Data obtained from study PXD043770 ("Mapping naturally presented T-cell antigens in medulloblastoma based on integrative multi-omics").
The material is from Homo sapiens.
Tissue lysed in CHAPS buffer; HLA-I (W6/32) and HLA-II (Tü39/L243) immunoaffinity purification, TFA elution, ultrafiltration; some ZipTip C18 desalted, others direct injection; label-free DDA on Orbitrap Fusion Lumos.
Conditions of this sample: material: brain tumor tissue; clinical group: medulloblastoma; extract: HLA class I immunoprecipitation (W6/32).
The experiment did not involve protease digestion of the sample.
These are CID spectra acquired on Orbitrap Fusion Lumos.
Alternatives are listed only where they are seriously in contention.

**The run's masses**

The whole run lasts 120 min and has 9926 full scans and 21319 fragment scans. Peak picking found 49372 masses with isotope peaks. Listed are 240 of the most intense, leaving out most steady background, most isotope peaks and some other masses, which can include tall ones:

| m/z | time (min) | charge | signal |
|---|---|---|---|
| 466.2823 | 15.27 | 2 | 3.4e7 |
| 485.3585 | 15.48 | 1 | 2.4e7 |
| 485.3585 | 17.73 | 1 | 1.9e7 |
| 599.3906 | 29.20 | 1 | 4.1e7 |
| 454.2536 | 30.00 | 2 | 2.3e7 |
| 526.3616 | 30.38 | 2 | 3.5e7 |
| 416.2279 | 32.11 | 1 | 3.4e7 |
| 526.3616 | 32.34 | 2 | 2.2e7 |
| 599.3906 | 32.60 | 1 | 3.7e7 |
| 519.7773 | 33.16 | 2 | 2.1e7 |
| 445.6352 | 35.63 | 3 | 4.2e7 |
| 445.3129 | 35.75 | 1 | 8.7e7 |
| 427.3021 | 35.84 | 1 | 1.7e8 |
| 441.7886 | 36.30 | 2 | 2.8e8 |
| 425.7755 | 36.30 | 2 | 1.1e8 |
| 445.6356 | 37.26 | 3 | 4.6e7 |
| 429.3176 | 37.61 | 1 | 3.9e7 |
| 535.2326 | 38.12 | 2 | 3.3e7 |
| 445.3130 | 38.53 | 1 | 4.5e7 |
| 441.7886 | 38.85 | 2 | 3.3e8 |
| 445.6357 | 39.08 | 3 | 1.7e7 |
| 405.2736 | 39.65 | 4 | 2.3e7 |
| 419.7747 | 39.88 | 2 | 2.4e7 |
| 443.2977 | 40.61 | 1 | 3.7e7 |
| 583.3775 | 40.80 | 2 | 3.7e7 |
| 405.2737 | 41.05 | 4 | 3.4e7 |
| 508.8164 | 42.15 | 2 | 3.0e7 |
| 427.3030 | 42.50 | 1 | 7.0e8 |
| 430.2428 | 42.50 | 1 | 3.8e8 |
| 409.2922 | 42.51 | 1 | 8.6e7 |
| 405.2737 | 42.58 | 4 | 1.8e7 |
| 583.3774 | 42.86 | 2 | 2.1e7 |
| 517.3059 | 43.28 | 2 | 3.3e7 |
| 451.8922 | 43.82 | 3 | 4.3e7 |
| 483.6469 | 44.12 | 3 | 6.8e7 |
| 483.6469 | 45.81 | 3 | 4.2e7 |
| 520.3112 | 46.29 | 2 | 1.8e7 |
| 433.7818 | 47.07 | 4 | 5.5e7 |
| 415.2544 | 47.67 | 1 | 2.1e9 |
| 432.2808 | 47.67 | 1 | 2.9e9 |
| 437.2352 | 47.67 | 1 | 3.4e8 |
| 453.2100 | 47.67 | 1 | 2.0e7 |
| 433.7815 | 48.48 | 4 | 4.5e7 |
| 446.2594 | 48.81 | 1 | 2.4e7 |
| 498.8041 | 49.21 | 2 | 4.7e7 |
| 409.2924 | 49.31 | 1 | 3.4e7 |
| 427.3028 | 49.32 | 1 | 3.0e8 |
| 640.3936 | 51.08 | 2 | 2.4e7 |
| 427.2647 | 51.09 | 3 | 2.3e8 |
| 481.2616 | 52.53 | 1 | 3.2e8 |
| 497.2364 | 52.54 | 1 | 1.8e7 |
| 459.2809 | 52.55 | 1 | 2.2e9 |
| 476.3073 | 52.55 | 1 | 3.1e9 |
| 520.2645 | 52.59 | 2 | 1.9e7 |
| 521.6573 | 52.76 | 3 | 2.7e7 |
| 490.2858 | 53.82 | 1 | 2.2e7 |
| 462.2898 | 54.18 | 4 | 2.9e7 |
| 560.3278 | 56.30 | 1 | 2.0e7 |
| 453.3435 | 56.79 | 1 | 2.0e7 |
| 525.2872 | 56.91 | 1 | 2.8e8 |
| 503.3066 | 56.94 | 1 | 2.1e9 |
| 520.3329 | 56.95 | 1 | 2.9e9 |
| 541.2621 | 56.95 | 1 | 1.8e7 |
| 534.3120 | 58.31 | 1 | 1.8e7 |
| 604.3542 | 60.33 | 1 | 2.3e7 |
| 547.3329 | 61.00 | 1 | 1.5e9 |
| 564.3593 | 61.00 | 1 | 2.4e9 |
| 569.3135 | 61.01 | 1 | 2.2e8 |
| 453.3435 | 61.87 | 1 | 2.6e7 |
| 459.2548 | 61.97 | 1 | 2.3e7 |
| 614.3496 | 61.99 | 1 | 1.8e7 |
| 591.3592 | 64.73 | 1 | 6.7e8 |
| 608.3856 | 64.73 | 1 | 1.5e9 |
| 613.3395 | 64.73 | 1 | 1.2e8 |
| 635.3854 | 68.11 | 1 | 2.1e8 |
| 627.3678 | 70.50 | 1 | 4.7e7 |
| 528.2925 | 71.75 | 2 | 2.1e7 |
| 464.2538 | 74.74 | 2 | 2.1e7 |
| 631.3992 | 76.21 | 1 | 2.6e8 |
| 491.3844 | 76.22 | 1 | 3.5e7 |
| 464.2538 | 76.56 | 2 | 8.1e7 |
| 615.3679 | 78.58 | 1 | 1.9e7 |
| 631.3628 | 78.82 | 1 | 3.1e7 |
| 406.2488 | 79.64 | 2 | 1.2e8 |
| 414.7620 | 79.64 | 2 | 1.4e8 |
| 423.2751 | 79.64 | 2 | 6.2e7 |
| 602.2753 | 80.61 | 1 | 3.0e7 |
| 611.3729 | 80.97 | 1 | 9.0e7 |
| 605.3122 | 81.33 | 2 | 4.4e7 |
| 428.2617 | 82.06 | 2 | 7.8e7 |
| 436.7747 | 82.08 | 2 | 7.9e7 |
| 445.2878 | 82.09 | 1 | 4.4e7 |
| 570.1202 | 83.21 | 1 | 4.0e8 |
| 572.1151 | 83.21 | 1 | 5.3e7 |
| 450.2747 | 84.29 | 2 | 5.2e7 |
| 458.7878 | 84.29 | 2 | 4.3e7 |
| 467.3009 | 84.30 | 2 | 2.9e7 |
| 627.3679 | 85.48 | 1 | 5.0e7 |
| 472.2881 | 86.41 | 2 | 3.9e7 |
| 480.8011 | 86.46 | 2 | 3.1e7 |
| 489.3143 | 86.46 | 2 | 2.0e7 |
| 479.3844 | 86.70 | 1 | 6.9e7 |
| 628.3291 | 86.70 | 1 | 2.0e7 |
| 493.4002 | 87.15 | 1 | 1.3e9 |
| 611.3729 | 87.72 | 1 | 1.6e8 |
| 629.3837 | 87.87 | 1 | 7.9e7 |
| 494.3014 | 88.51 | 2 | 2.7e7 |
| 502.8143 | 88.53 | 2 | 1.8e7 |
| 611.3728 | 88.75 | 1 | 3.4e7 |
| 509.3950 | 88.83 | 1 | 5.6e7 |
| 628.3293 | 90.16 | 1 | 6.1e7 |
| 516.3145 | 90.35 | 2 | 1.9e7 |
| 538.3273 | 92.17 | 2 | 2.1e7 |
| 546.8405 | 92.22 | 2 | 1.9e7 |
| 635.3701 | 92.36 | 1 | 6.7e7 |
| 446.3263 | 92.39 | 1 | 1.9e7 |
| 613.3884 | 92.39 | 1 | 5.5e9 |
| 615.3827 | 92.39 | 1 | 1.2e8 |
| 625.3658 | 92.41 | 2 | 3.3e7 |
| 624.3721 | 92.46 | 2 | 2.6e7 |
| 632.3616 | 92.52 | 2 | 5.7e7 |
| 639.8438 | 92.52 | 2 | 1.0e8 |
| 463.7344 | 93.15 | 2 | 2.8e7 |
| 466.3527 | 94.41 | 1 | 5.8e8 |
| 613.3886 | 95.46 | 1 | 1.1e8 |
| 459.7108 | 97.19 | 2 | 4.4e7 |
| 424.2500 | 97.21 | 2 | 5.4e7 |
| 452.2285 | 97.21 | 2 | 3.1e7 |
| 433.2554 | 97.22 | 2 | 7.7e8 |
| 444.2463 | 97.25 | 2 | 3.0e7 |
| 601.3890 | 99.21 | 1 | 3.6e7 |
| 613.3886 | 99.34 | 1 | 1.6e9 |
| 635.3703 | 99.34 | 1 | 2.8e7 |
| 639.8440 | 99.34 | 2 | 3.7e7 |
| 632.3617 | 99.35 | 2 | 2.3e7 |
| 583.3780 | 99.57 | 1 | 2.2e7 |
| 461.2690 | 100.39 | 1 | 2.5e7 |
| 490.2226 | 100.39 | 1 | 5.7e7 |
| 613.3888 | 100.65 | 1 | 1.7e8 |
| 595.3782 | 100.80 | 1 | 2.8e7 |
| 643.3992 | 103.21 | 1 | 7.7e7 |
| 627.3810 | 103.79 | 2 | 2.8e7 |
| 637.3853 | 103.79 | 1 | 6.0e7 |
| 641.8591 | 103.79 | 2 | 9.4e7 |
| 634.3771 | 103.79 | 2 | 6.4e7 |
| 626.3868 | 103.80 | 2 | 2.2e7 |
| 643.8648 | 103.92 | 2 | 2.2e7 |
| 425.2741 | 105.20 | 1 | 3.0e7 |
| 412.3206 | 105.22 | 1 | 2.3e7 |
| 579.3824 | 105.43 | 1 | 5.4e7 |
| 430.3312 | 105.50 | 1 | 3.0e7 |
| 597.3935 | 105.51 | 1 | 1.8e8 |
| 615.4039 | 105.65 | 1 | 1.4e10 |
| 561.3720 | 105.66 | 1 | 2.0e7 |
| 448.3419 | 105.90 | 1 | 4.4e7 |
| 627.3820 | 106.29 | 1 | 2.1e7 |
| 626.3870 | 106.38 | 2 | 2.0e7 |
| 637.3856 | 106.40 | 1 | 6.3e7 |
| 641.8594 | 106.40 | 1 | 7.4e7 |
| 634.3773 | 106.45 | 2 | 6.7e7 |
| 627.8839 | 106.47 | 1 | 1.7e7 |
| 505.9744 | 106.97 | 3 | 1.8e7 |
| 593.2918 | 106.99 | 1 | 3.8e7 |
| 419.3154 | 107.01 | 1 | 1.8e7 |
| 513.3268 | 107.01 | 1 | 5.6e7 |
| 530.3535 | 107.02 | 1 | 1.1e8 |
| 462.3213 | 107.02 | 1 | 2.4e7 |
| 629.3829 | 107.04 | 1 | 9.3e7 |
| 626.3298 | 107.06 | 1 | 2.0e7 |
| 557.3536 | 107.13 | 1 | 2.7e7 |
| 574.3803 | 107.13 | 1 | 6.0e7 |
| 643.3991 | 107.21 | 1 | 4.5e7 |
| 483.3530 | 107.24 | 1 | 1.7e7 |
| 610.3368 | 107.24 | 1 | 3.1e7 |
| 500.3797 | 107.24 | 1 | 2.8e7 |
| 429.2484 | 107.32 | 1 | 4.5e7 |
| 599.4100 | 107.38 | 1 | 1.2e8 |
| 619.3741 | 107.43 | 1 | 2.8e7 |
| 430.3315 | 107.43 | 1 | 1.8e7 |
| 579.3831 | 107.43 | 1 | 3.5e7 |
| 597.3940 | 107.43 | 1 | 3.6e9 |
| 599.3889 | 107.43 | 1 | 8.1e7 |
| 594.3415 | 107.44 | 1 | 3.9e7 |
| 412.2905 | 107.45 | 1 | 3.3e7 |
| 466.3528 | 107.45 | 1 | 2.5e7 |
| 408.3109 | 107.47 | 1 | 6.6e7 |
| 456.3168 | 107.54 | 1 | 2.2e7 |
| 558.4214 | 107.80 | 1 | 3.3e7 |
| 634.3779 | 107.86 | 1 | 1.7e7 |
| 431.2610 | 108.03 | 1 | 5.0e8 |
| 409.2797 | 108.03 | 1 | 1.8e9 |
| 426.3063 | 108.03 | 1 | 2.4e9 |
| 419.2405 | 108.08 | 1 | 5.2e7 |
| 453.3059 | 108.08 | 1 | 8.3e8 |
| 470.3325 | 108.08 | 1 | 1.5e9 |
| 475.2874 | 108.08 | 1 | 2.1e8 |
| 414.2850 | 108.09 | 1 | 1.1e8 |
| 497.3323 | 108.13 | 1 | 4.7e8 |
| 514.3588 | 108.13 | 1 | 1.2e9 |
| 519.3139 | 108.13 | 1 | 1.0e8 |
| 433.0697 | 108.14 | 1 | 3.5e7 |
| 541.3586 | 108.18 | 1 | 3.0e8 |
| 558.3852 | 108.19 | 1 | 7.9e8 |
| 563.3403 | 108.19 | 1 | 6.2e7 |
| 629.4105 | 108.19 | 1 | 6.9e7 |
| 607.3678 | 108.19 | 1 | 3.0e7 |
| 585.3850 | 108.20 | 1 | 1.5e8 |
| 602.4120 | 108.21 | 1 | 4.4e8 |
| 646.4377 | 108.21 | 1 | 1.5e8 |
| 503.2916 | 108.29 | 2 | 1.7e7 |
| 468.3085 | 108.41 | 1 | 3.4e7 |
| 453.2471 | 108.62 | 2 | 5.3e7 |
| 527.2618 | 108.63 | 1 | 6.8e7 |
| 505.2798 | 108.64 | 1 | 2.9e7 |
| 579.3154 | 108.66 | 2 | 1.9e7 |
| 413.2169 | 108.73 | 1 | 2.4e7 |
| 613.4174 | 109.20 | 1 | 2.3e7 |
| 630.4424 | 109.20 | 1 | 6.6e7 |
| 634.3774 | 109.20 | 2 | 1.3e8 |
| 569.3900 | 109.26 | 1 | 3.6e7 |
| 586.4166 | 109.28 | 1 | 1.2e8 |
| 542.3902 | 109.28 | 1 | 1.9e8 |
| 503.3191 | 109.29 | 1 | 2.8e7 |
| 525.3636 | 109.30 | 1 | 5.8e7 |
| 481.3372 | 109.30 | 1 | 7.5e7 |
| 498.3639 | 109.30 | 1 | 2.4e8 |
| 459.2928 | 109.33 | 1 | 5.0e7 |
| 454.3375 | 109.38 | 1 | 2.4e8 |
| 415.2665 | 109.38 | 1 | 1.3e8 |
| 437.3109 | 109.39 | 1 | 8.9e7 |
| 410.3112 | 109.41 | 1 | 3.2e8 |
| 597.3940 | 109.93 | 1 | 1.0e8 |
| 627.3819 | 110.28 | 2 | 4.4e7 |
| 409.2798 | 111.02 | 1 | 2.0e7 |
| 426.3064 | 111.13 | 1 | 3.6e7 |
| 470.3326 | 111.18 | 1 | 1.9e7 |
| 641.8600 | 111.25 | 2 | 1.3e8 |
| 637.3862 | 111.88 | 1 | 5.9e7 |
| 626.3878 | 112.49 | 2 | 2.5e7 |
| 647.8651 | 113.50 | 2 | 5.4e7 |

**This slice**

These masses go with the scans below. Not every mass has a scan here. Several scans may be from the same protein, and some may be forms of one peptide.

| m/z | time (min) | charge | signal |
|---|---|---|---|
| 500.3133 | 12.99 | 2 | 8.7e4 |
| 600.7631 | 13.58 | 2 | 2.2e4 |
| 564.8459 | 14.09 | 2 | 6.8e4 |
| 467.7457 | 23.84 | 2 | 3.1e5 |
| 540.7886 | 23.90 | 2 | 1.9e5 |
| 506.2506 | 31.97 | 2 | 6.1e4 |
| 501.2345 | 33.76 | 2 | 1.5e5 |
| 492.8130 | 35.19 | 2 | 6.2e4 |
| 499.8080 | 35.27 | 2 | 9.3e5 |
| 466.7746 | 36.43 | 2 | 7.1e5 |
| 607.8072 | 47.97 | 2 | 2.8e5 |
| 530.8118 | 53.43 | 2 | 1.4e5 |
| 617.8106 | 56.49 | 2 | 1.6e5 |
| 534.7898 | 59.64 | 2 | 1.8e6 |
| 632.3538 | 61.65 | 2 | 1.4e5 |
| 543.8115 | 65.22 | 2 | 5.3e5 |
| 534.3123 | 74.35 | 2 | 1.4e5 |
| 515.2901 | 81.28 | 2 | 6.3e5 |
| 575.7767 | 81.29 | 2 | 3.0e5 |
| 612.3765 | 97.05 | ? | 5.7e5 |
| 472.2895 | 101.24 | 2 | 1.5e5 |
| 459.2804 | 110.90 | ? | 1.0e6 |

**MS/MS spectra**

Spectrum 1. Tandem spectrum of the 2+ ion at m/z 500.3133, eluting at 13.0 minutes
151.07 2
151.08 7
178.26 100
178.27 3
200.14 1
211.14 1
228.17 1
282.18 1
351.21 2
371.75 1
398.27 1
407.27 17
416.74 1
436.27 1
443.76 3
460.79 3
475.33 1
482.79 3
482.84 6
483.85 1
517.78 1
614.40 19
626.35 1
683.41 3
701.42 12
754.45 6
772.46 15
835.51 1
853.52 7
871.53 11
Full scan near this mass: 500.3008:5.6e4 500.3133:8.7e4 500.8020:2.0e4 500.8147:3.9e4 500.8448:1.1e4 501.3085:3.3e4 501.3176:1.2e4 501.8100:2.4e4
Leading candidate: KVAPETKVK
Certainty: 99%
Fragment matches:
mz,ion
211.14,b2-NH3
228.17,b2
282.18,b3-NH3
351.21,y6²⁺
436.27,y8²⁺
475.33,y4
626.35,b6
683.41,y6-H2O
701.42,y6
754.45,b7
772.46,y7
835.51,b8-H2O
853.52,b8
871.53,y8

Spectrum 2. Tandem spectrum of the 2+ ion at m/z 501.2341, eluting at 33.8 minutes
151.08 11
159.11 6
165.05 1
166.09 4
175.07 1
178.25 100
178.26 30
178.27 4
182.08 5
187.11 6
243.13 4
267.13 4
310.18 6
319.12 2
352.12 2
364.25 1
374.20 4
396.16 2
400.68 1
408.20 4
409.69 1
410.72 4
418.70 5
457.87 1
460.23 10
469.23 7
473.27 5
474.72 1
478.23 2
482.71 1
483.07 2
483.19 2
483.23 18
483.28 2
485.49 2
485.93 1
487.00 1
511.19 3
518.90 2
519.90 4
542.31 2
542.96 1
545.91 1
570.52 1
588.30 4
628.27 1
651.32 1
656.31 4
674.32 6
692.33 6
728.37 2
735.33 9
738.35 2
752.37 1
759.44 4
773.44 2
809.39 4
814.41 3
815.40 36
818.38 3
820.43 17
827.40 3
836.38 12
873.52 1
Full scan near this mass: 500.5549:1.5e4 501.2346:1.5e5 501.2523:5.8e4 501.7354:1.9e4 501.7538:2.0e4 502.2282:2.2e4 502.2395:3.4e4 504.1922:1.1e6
Leading candidate: SSAKVDM(ox)TF
Certainty: 99%
Fragment matches:
mz,ion
166.09,y1
175.07,b2
267.13,y2
374.20,b4
396.16,y3-H2O
409.69,b8-H2O²⁺
418.70,b8²⁺
473.27,b5
511.19,y4-H2O
588.30,b6
628.27,y5
735.33,b7
738.35,y6-H2O
809.39,y7-H2O
818.38,b8-H2O
827.40,y7
836.38,b8

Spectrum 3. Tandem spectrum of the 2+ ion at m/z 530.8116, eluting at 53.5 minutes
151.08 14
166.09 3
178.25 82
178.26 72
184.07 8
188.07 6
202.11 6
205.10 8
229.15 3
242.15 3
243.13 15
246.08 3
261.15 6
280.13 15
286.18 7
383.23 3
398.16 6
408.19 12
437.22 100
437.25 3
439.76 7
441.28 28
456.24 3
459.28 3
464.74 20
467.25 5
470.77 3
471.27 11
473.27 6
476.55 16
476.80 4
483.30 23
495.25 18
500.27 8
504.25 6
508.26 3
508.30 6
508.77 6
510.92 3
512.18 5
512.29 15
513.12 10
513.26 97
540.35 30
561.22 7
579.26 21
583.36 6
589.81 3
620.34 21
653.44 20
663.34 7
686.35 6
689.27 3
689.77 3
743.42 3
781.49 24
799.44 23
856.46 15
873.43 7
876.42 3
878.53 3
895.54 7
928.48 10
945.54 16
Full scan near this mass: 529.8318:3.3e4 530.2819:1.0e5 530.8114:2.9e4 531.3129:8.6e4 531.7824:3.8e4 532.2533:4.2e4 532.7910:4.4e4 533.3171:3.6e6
Leading candidate: KVNVVLQNF
Certainty: 99%
Fragment matches:
mz,ion
166.09,y1
280.13,y2
408.19,y3
439.76,b8-NH3²⁺
441.28,b4
504.25,y4-NH3
540.35,b5
620.34,y5
653.44,b6
781.49,b7
895.54,b8

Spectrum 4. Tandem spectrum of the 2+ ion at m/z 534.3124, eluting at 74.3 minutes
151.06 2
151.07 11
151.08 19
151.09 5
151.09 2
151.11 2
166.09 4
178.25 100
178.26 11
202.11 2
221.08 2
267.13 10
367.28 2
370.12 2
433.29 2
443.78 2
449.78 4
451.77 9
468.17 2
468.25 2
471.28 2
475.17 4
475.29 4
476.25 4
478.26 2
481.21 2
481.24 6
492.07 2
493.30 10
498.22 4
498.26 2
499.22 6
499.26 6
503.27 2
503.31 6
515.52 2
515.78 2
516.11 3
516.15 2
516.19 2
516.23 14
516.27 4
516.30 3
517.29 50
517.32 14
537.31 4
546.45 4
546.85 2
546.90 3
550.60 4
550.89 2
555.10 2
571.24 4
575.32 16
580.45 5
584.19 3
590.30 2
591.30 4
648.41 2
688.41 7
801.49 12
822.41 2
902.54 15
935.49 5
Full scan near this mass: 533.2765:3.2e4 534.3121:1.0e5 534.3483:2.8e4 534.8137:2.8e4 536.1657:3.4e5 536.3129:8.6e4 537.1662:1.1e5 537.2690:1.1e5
Leading candidate: KSM(ox)LVLLTF
Certainty: 99%
Fragment matches:
mz,ion
166.09,y1
267.13,y2
451.77,b8²⁺
475.29,y4-H2O
476.25,b4
493.30,y4
575.32,b5
688.41,b6
801.49,b7
902.54,b8

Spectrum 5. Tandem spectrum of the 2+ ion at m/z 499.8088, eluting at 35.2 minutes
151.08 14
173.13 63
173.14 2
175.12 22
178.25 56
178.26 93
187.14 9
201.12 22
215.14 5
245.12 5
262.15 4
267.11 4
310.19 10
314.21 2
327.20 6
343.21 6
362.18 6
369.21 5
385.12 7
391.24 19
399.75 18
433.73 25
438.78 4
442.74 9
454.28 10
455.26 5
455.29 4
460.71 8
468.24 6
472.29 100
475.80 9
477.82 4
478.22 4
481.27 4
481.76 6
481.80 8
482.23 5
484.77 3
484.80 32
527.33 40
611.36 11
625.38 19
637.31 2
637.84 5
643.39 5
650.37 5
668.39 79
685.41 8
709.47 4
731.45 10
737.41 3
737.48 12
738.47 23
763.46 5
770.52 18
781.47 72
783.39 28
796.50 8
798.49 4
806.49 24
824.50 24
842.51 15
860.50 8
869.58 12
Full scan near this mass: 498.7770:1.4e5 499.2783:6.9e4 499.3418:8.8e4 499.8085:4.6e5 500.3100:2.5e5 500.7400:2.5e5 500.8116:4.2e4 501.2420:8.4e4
Leading candidate: SLLGRPLSR
Certainty: 99%
Fragment matches:
mz,ion
173.13,a2
175.12,y1
201.12,b2
245.12,y2-NH3
262.15,y2
314.21,b3
343.21,y6²⁺
391.24,y7-NH3²⁺
399.75,y7²⁺
454.28,y4-H2O
455.26,y4-NH3
472.29,y4
527.33,b5
611.36,y5-NH3
668.39,y6-NH3
685.41,y6
709.47,a7
737.48,b7
781.47,y7-NH3
796.50,a8
798.49,y7
806.49,b8-H2O
824.50,b8

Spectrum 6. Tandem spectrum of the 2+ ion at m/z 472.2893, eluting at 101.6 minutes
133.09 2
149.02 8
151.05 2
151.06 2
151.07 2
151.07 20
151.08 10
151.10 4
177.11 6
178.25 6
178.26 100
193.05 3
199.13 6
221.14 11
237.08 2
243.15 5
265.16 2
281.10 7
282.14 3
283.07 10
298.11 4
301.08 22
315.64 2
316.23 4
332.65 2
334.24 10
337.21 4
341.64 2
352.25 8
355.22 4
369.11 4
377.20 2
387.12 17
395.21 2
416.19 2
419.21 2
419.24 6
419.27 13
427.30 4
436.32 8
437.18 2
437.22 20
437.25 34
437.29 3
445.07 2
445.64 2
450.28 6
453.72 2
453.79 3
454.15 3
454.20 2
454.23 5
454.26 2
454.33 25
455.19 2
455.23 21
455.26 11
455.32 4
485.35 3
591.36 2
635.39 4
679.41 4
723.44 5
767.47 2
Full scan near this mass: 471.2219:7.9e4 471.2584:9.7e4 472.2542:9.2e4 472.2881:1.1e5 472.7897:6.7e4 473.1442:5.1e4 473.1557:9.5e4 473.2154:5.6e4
Leading candidate: unassigned

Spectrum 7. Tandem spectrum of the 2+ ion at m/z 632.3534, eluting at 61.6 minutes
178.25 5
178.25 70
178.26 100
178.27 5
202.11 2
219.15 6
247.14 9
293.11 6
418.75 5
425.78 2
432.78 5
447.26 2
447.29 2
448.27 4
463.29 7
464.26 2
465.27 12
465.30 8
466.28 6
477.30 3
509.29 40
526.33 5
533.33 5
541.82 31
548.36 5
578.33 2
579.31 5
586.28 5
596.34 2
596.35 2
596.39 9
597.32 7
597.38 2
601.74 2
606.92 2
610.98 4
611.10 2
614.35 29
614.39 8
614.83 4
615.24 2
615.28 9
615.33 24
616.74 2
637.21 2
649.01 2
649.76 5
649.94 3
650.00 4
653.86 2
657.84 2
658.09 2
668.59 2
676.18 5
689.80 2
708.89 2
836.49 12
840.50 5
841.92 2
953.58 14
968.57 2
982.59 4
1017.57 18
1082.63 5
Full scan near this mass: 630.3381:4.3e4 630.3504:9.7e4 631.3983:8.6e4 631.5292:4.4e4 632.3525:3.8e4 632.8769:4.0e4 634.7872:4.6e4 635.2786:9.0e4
Leading candidate: VFPKPVTALEY
Certainty: 80%
Fragment matches:
mz,ion
219.15,a2
247.14,b2
293.11,y2-H2O
477.30,b9²⁺
509.29,y9²⁺
541.82,b10²⁺
840.50,b8
953.58,b9
1017.57,y9
1082.63,b10

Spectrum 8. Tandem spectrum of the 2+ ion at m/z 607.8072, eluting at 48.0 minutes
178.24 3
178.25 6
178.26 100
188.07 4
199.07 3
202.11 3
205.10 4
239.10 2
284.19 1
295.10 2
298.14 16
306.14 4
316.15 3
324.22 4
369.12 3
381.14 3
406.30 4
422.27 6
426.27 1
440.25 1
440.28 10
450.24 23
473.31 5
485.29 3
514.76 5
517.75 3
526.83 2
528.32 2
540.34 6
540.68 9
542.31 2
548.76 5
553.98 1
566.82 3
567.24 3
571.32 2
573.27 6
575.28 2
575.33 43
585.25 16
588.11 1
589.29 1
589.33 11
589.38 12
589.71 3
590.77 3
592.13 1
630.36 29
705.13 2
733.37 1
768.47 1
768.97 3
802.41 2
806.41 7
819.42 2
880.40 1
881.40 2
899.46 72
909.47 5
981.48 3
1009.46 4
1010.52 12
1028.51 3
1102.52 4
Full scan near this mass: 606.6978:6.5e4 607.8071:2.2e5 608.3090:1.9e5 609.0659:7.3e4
Leading candidate: VSEPGDPKVTW
Certainty: 99%
Fragment matches:
mz,ion
205.10,y1
298.14,b3-H2O
306.14,y2
316.15,b3
426.27,int. PKVT
450.24,y8²⁺
514.76,y9²⁺
567.24,b6-H2O
585.25,b6
630.36,y5
802.41,y7
899.46,y8
909.47,b9
1010.52,b10
1028.51,y9

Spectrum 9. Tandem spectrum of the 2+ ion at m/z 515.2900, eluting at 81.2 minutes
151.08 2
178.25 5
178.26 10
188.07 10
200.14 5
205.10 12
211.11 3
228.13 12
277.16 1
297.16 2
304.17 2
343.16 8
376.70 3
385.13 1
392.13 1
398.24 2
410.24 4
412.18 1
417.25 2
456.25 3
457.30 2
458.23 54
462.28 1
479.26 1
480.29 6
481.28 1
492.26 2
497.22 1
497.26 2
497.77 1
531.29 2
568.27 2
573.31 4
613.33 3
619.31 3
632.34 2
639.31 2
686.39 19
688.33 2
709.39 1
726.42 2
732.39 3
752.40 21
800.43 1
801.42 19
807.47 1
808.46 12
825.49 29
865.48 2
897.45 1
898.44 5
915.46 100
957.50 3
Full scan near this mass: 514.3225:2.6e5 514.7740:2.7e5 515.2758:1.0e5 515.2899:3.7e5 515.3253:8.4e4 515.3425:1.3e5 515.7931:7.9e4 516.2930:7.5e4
Leading candidate: VANLTNLVW
Certainty: 99%
Fragment matches:
mz,ion
205.10,y1
304.17,y2
398.24,b4
417.25,y3
481.28,b5-H2O
531.29,y4
613.33,b6
632.34,y5
709.39,b7-NH3
726.42,b7
807.47,b8-H2O
808.46,b8-NH3
825.49,b8

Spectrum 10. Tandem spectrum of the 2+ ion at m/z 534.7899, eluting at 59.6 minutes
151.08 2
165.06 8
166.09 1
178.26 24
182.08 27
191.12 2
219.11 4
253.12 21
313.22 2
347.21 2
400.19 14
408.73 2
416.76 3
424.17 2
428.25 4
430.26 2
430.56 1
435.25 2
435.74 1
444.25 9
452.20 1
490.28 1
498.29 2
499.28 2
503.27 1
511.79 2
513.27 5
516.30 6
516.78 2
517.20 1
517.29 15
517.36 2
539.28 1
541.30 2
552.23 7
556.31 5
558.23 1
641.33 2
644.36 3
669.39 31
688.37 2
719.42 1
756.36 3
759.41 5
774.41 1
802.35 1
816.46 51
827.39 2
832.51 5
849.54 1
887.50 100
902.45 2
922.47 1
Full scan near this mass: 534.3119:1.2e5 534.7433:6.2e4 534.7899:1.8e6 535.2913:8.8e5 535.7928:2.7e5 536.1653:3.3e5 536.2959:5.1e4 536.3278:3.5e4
Leading candidate: KLADQIFAY
Certainty: 99%
Fragment matches:
mz,ion
182.08,y1
191.12,int. FA-CO
219.11,int. FA
253.12,y2
313.22,b3
400.19,y3
408.73,b7²⁺
428.25,b4
435.25,b8-H2O²⁺
435.74,b8-NH3²⁺
444.25,b8²⁺
513.27,y4
539.28,b5-NH3
556.31,b5
641.33,y5
669.39,b6
756.36,y6
816.46,b7
827.39,y7
887.50,b8
922.47,y8-H2O
Likely co-fragmented peptide: LSTTIQEEF (2+), giving y1 166.09, y3 424.17, b5 516.30, y4 552.23, b6 644.36, b8 902.45

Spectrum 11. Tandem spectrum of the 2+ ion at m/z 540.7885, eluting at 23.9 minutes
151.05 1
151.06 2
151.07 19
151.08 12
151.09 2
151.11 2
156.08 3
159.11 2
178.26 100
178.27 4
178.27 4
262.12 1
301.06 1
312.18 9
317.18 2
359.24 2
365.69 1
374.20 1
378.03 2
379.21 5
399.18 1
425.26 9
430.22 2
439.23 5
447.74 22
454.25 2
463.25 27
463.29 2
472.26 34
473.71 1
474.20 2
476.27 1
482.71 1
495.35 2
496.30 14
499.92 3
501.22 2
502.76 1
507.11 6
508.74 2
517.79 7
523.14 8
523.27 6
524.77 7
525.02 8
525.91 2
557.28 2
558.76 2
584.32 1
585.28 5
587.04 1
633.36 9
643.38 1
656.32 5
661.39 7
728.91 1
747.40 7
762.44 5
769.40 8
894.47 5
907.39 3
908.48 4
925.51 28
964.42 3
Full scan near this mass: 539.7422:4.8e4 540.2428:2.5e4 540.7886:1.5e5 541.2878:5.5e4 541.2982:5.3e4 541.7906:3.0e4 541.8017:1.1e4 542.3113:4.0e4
Leading candidate: SVFNHAIRH
Certainty: 99%
Fragment matches:
mz,ion
156.08,y1
159.11,a2
312.18,y2
317.18,y5²⁺
365.69,y6-NH3²⁺
374.20,y6²⁺
399.18,int. FNH
425.26,y3
439.23,y7-NH3²⁺
447.74,y7²⁺
454.25,b8-H2O²⁺
463.25,b8²⁺
496.30,y4
557.28,a5
585.28,b5
633.36,y5
656.32,b6
747.40,y6
769.40,b7
894.47,y7
908.48,b8-NH3
925.51,b8

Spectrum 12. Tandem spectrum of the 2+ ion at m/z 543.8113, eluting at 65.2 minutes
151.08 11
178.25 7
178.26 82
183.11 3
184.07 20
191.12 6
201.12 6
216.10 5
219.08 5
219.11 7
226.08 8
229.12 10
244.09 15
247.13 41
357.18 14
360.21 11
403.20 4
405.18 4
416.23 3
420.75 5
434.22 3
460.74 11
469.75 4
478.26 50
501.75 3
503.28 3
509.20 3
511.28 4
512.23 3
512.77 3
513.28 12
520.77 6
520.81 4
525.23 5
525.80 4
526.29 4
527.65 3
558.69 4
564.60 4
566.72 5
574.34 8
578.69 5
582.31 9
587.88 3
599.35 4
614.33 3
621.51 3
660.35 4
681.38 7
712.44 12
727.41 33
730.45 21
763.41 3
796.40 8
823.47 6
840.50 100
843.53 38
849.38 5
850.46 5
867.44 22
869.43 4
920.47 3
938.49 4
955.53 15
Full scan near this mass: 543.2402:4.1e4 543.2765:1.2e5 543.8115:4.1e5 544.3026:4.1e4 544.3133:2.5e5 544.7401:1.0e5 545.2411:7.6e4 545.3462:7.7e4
Leading candidate: NEIRTLIDL
Certainty: 99%
Fragment matches:
mz,ion
216.10,a2
226.08,b2-H2O
229.12,y2-H2O
244.09,b2
247.13,y2
357.18,b3
360.21,y3
420.75,b7²⁺
469.75,b8-NH3²⁺
478.26,b8²⁺
513.28,b4
574.34,y5
614.33,b5
712.44,y6-H2O
727.41,b6
730.45,y6
823.47,b7-NH3
840.50,b7
843.53,y7
938.49,b8-NH3
955.53,b8

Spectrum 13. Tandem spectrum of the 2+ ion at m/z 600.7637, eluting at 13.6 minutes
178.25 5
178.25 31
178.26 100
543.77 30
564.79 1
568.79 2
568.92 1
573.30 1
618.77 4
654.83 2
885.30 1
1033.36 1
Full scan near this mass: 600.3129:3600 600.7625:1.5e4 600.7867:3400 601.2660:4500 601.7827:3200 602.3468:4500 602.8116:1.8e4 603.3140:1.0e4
Leading candidate: none found

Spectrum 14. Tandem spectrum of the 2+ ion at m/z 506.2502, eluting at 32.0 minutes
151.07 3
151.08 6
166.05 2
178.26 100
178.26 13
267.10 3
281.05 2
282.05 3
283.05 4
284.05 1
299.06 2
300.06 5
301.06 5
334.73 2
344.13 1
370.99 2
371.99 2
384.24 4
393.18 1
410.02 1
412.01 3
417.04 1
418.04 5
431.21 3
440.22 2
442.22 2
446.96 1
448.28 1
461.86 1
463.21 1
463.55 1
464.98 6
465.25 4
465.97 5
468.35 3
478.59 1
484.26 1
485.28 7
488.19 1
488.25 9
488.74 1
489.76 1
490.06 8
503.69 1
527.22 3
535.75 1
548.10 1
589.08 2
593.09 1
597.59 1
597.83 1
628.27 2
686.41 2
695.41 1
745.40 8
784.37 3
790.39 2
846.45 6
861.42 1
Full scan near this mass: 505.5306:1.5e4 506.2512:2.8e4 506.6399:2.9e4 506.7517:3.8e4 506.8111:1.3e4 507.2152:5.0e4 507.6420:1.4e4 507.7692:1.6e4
Leading candidate: GAVRTPYTM(ox)
Certainty: 90%
Fragment matches:
mz,ion
166.05,y1
267.10,y2
384.24,b4
442.22,y7²⁺
485.28,b5
527.22,y4
628.27,y5
745.40,b7
784.37,y6
846.45,b8

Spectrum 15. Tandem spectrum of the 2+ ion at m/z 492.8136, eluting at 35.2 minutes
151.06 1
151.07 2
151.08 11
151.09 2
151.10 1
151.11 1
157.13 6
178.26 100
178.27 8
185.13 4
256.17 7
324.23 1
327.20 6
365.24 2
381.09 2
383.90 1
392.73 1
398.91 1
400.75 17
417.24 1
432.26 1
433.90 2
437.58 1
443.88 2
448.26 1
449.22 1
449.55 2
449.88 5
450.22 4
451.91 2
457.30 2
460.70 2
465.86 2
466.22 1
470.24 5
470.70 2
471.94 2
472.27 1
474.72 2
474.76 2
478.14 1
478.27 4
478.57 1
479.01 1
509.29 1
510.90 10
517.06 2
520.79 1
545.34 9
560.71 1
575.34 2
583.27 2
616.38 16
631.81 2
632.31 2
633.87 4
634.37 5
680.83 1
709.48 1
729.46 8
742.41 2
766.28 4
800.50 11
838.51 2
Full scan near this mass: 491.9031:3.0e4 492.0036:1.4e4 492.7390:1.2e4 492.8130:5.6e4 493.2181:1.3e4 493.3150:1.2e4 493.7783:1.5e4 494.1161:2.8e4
Leading candidate: AIALALREK
Certainty: 99%
Fragment matches:
mz,ion
157.13,a2
185.13,b2
256.17,b3
365.24,y6²⁺
400.75,y7²⁺
432.26,y3
457.30,y8²⁺
545.34,y4
616.38,y5
709.48,b7
729.46,y6
800.50,y7
838.51,b8

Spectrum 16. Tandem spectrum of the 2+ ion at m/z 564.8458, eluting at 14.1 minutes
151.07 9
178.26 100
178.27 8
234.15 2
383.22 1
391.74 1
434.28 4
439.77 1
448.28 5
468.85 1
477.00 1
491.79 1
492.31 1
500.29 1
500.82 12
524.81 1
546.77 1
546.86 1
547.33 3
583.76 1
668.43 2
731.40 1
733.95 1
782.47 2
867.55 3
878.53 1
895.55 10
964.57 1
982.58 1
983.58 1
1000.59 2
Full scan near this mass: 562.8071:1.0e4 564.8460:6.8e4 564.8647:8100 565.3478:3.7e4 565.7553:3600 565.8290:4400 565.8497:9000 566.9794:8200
Leading candidate: KIRAAQNISK
Certainty: 99%
Fragment matches:
mz,ion
234.15,y2
383.22,b7-NH3²⁺
391.74,b7²⁺
439.77,b8-NH3²⁺
448.28,b8²⁺
491.79,b9²⁺
668.43,b6
731.40,y7
782.47,b7
867.55,a8
878.53,b8-NH3
895.55,b8
964.57,b9-H2O
982.58,b9
983.58,b9 iso1
1000.59,y9

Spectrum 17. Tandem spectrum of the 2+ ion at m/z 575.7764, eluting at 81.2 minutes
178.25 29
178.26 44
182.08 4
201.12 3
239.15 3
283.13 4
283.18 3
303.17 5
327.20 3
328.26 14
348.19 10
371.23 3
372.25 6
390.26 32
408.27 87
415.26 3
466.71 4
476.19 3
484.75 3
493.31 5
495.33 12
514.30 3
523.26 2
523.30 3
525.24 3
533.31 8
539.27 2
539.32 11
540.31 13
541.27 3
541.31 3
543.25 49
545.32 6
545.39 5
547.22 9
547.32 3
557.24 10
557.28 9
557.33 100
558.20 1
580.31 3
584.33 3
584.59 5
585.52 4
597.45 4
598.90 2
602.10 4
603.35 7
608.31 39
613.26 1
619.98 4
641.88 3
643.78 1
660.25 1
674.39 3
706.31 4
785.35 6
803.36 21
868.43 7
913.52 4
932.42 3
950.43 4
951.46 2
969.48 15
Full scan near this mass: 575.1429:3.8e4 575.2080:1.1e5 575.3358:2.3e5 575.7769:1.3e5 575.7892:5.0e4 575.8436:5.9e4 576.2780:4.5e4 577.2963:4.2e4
Leading candidate: SLFPYPYTY
Certainty: 99%
Fragment matches:
mz,ion
182.08,y1
201.12,b2
283.13,y2
348.19,b3
525.24,y4-H2O
543.25,y4
580.31,a5
608.31,b5
706.31,y5
785.35,y6-H2O
803.36,y6
868.43,b7
932.42,y7-H2O
950.43,y7
951.46,b8-H2O
969.48,b8
Likely co-fragmented peptide: VLYNIAFM(ox)Y (2+), giving y3 476.19, y4 547.22, b5 603.35, b6 674.39

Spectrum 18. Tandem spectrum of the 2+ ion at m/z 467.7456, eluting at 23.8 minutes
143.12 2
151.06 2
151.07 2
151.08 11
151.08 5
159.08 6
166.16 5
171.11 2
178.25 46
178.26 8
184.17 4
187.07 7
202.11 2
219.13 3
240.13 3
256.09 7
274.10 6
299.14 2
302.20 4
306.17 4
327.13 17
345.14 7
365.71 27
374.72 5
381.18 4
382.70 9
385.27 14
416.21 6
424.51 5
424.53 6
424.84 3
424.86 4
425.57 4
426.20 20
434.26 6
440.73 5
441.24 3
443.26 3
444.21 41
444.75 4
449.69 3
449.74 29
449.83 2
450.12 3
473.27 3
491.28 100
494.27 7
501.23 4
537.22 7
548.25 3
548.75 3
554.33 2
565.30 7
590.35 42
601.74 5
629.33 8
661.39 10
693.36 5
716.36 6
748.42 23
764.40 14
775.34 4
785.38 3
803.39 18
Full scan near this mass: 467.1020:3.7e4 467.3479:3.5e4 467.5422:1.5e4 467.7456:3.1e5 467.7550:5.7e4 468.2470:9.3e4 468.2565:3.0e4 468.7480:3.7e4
Leading candidate: GESAVGKSSL
Certainty: 99%
Fragment matches:
mz,ion
143.12,int. AV-CO
159.08,a2
171.11,int. AV
187.07,b2
219.13,y2
256.09,b3-H2O
274.10,b3
306.17,y3
327.13,b4-H2O
345.14,b4
365.71,y8-H2O²⁺
374.72,y8²⁺
416.21,a5
426.20,b5-H2O
434.26,y4
444.21,b5
473.27,y5-H2O
491.28,y5
501.23,b6
590.35,y6
629.33,b7
661.39,y7
716.36,b8
748.42,y8
785.38,b9-H2O
803.39,b9

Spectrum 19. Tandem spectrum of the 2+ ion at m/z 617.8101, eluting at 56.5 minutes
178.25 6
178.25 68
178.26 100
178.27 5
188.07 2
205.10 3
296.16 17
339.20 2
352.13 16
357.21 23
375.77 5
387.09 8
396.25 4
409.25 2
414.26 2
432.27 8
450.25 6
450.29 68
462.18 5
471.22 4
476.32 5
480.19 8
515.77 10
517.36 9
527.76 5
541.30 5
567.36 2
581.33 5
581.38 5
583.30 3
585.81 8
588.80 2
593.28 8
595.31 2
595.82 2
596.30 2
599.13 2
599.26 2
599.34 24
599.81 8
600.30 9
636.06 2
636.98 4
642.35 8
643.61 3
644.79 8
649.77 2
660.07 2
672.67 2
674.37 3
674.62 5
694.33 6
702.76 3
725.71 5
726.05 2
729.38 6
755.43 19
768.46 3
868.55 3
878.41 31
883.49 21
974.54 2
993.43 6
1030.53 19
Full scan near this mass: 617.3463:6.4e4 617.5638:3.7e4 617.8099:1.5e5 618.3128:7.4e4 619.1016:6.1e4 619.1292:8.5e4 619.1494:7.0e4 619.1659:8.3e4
Leading candidate: KIDPSTLQM(ox)W
Certainty: 99%
Fragment matches:
mz,ion
205.10,y1
339.20,b3-H2O
352.13,y2
357.21,b3
462.18,y3-H2O
480.19,y3
515.77,b9²⁺
541.30,b5
585.81,precursor-CH4SO²⁺
593.28,y4
642.35,b6
694.33,y5
755.43,b7
878.41,y7
883.49,b8
993.43,y8
1030.53,b9

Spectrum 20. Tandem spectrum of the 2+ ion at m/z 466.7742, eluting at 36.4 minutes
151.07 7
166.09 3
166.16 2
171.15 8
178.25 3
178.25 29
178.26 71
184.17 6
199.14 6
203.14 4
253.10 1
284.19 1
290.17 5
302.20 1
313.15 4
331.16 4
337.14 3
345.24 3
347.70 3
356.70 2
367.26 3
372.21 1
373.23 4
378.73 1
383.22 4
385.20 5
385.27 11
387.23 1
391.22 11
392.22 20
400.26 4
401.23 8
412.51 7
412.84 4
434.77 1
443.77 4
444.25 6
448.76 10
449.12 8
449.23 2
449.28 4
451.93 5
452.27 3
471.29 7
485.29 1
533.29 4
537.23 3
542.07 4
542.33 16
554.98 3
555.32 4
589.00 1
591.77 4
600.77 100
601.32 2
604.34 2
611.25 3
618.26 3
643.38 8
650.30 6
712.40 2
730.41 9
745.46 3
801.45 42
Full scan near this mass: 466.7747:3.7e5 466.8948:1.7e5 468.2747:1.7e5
Leading candidate: KSIAAATSAL
Certainty: 99%
Fragment matches:
mz,ion
203.14,y2
290.17,y3
331.16,int. AATS
356.70,b8-H2O²⁺
391.22,y4
392.22,b9-H2O²⁺
400.26,b4
401.23,b9²⁺
444.25,y5-H2O
471.29,b5
533.29,y6
542.33,b6
643.38,b7
712.40,b8-H2O
730.41,b8
801.45,b9

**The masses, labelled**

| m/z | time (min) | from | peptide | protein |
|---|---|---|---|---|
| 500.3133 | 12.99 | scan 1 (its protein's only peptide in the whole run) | KVAPETKVK | PPIL2 (rests on one peptide) |
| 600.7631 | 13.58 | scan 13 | unassigned | - |
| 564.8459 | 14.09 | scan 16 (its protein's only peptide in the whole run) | KIRAAQNISK | PHB2 (rests on one peptide) |
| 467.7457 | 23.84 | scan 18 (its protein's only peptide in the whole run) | GESAVGKSSL | RAB5C (or a close relative) (rests on one peptide) |
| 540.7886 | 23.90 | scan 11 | SVFNHAIRH | CYFIP1 |
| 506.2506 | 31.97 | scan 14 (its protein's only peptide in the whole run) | GAVRTPYTM(ox) | RBM4 (or a close relative) (rests on one peptide) |
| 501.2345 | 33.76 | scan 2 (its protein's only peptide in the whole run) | SSAKVDM(ox)TF | FKBP8 (rests on one peptide) |
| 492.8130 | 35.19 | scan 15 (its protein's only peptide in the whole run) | AIALALREK | MTREX (rests on one peptide) |
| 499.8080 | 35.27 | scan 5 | SLLGRPLSR | PEX1 |
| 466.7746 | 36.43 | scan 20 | KSIAAATSAL | TLN1 (or a close relative) |
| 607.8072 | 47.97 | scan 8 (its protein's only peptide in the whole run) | VSEPGDPKVTW | ARHGAP31 (rests on one peptide) |
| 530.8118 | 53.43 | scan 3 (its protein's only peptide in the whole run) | KVNVVLQNF | SDAD1 (rests on one peptide) |
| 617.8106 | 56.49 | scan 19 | KIDPSTLQM(ox)W | OGT |
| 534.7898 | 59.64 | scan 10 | KLADQIFAY | CYFIP1 (or a close relative) |
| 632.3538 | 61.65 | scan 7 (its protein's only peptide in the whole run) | VFPKPVTALEY (uncertain) | ATP1B3, if the peptide is right (rests on one peptide) |
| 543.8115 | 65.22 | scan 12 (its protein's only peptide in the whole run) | NEIRTLIDL | HLTF (rests on one peptide) |
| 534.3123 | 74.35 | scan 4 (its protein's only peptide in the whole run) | KSM(ox)LVLLTF | IGF2 (rests on one peptide) |
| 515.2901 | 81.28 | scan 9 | VANLTNLVW | SMARCA2 |
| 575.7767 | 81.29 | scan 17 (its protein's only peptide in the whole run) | SLFPYPYTY | TBX3 (rests on one peptide) |
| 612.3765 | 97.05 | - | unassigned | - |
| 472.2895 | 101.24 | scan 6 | unassigned | - |
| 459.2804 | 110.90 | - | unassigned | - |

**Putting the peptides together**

- Scans 10 and 11: 2 peptides of Cytoplasmic FMR1-interacting protein 1 (CYFIP1, Q7L576). These scans cover residues 470-478 and 705-713 of its 1253 residues. 1 of the peptides could also come from a close relative.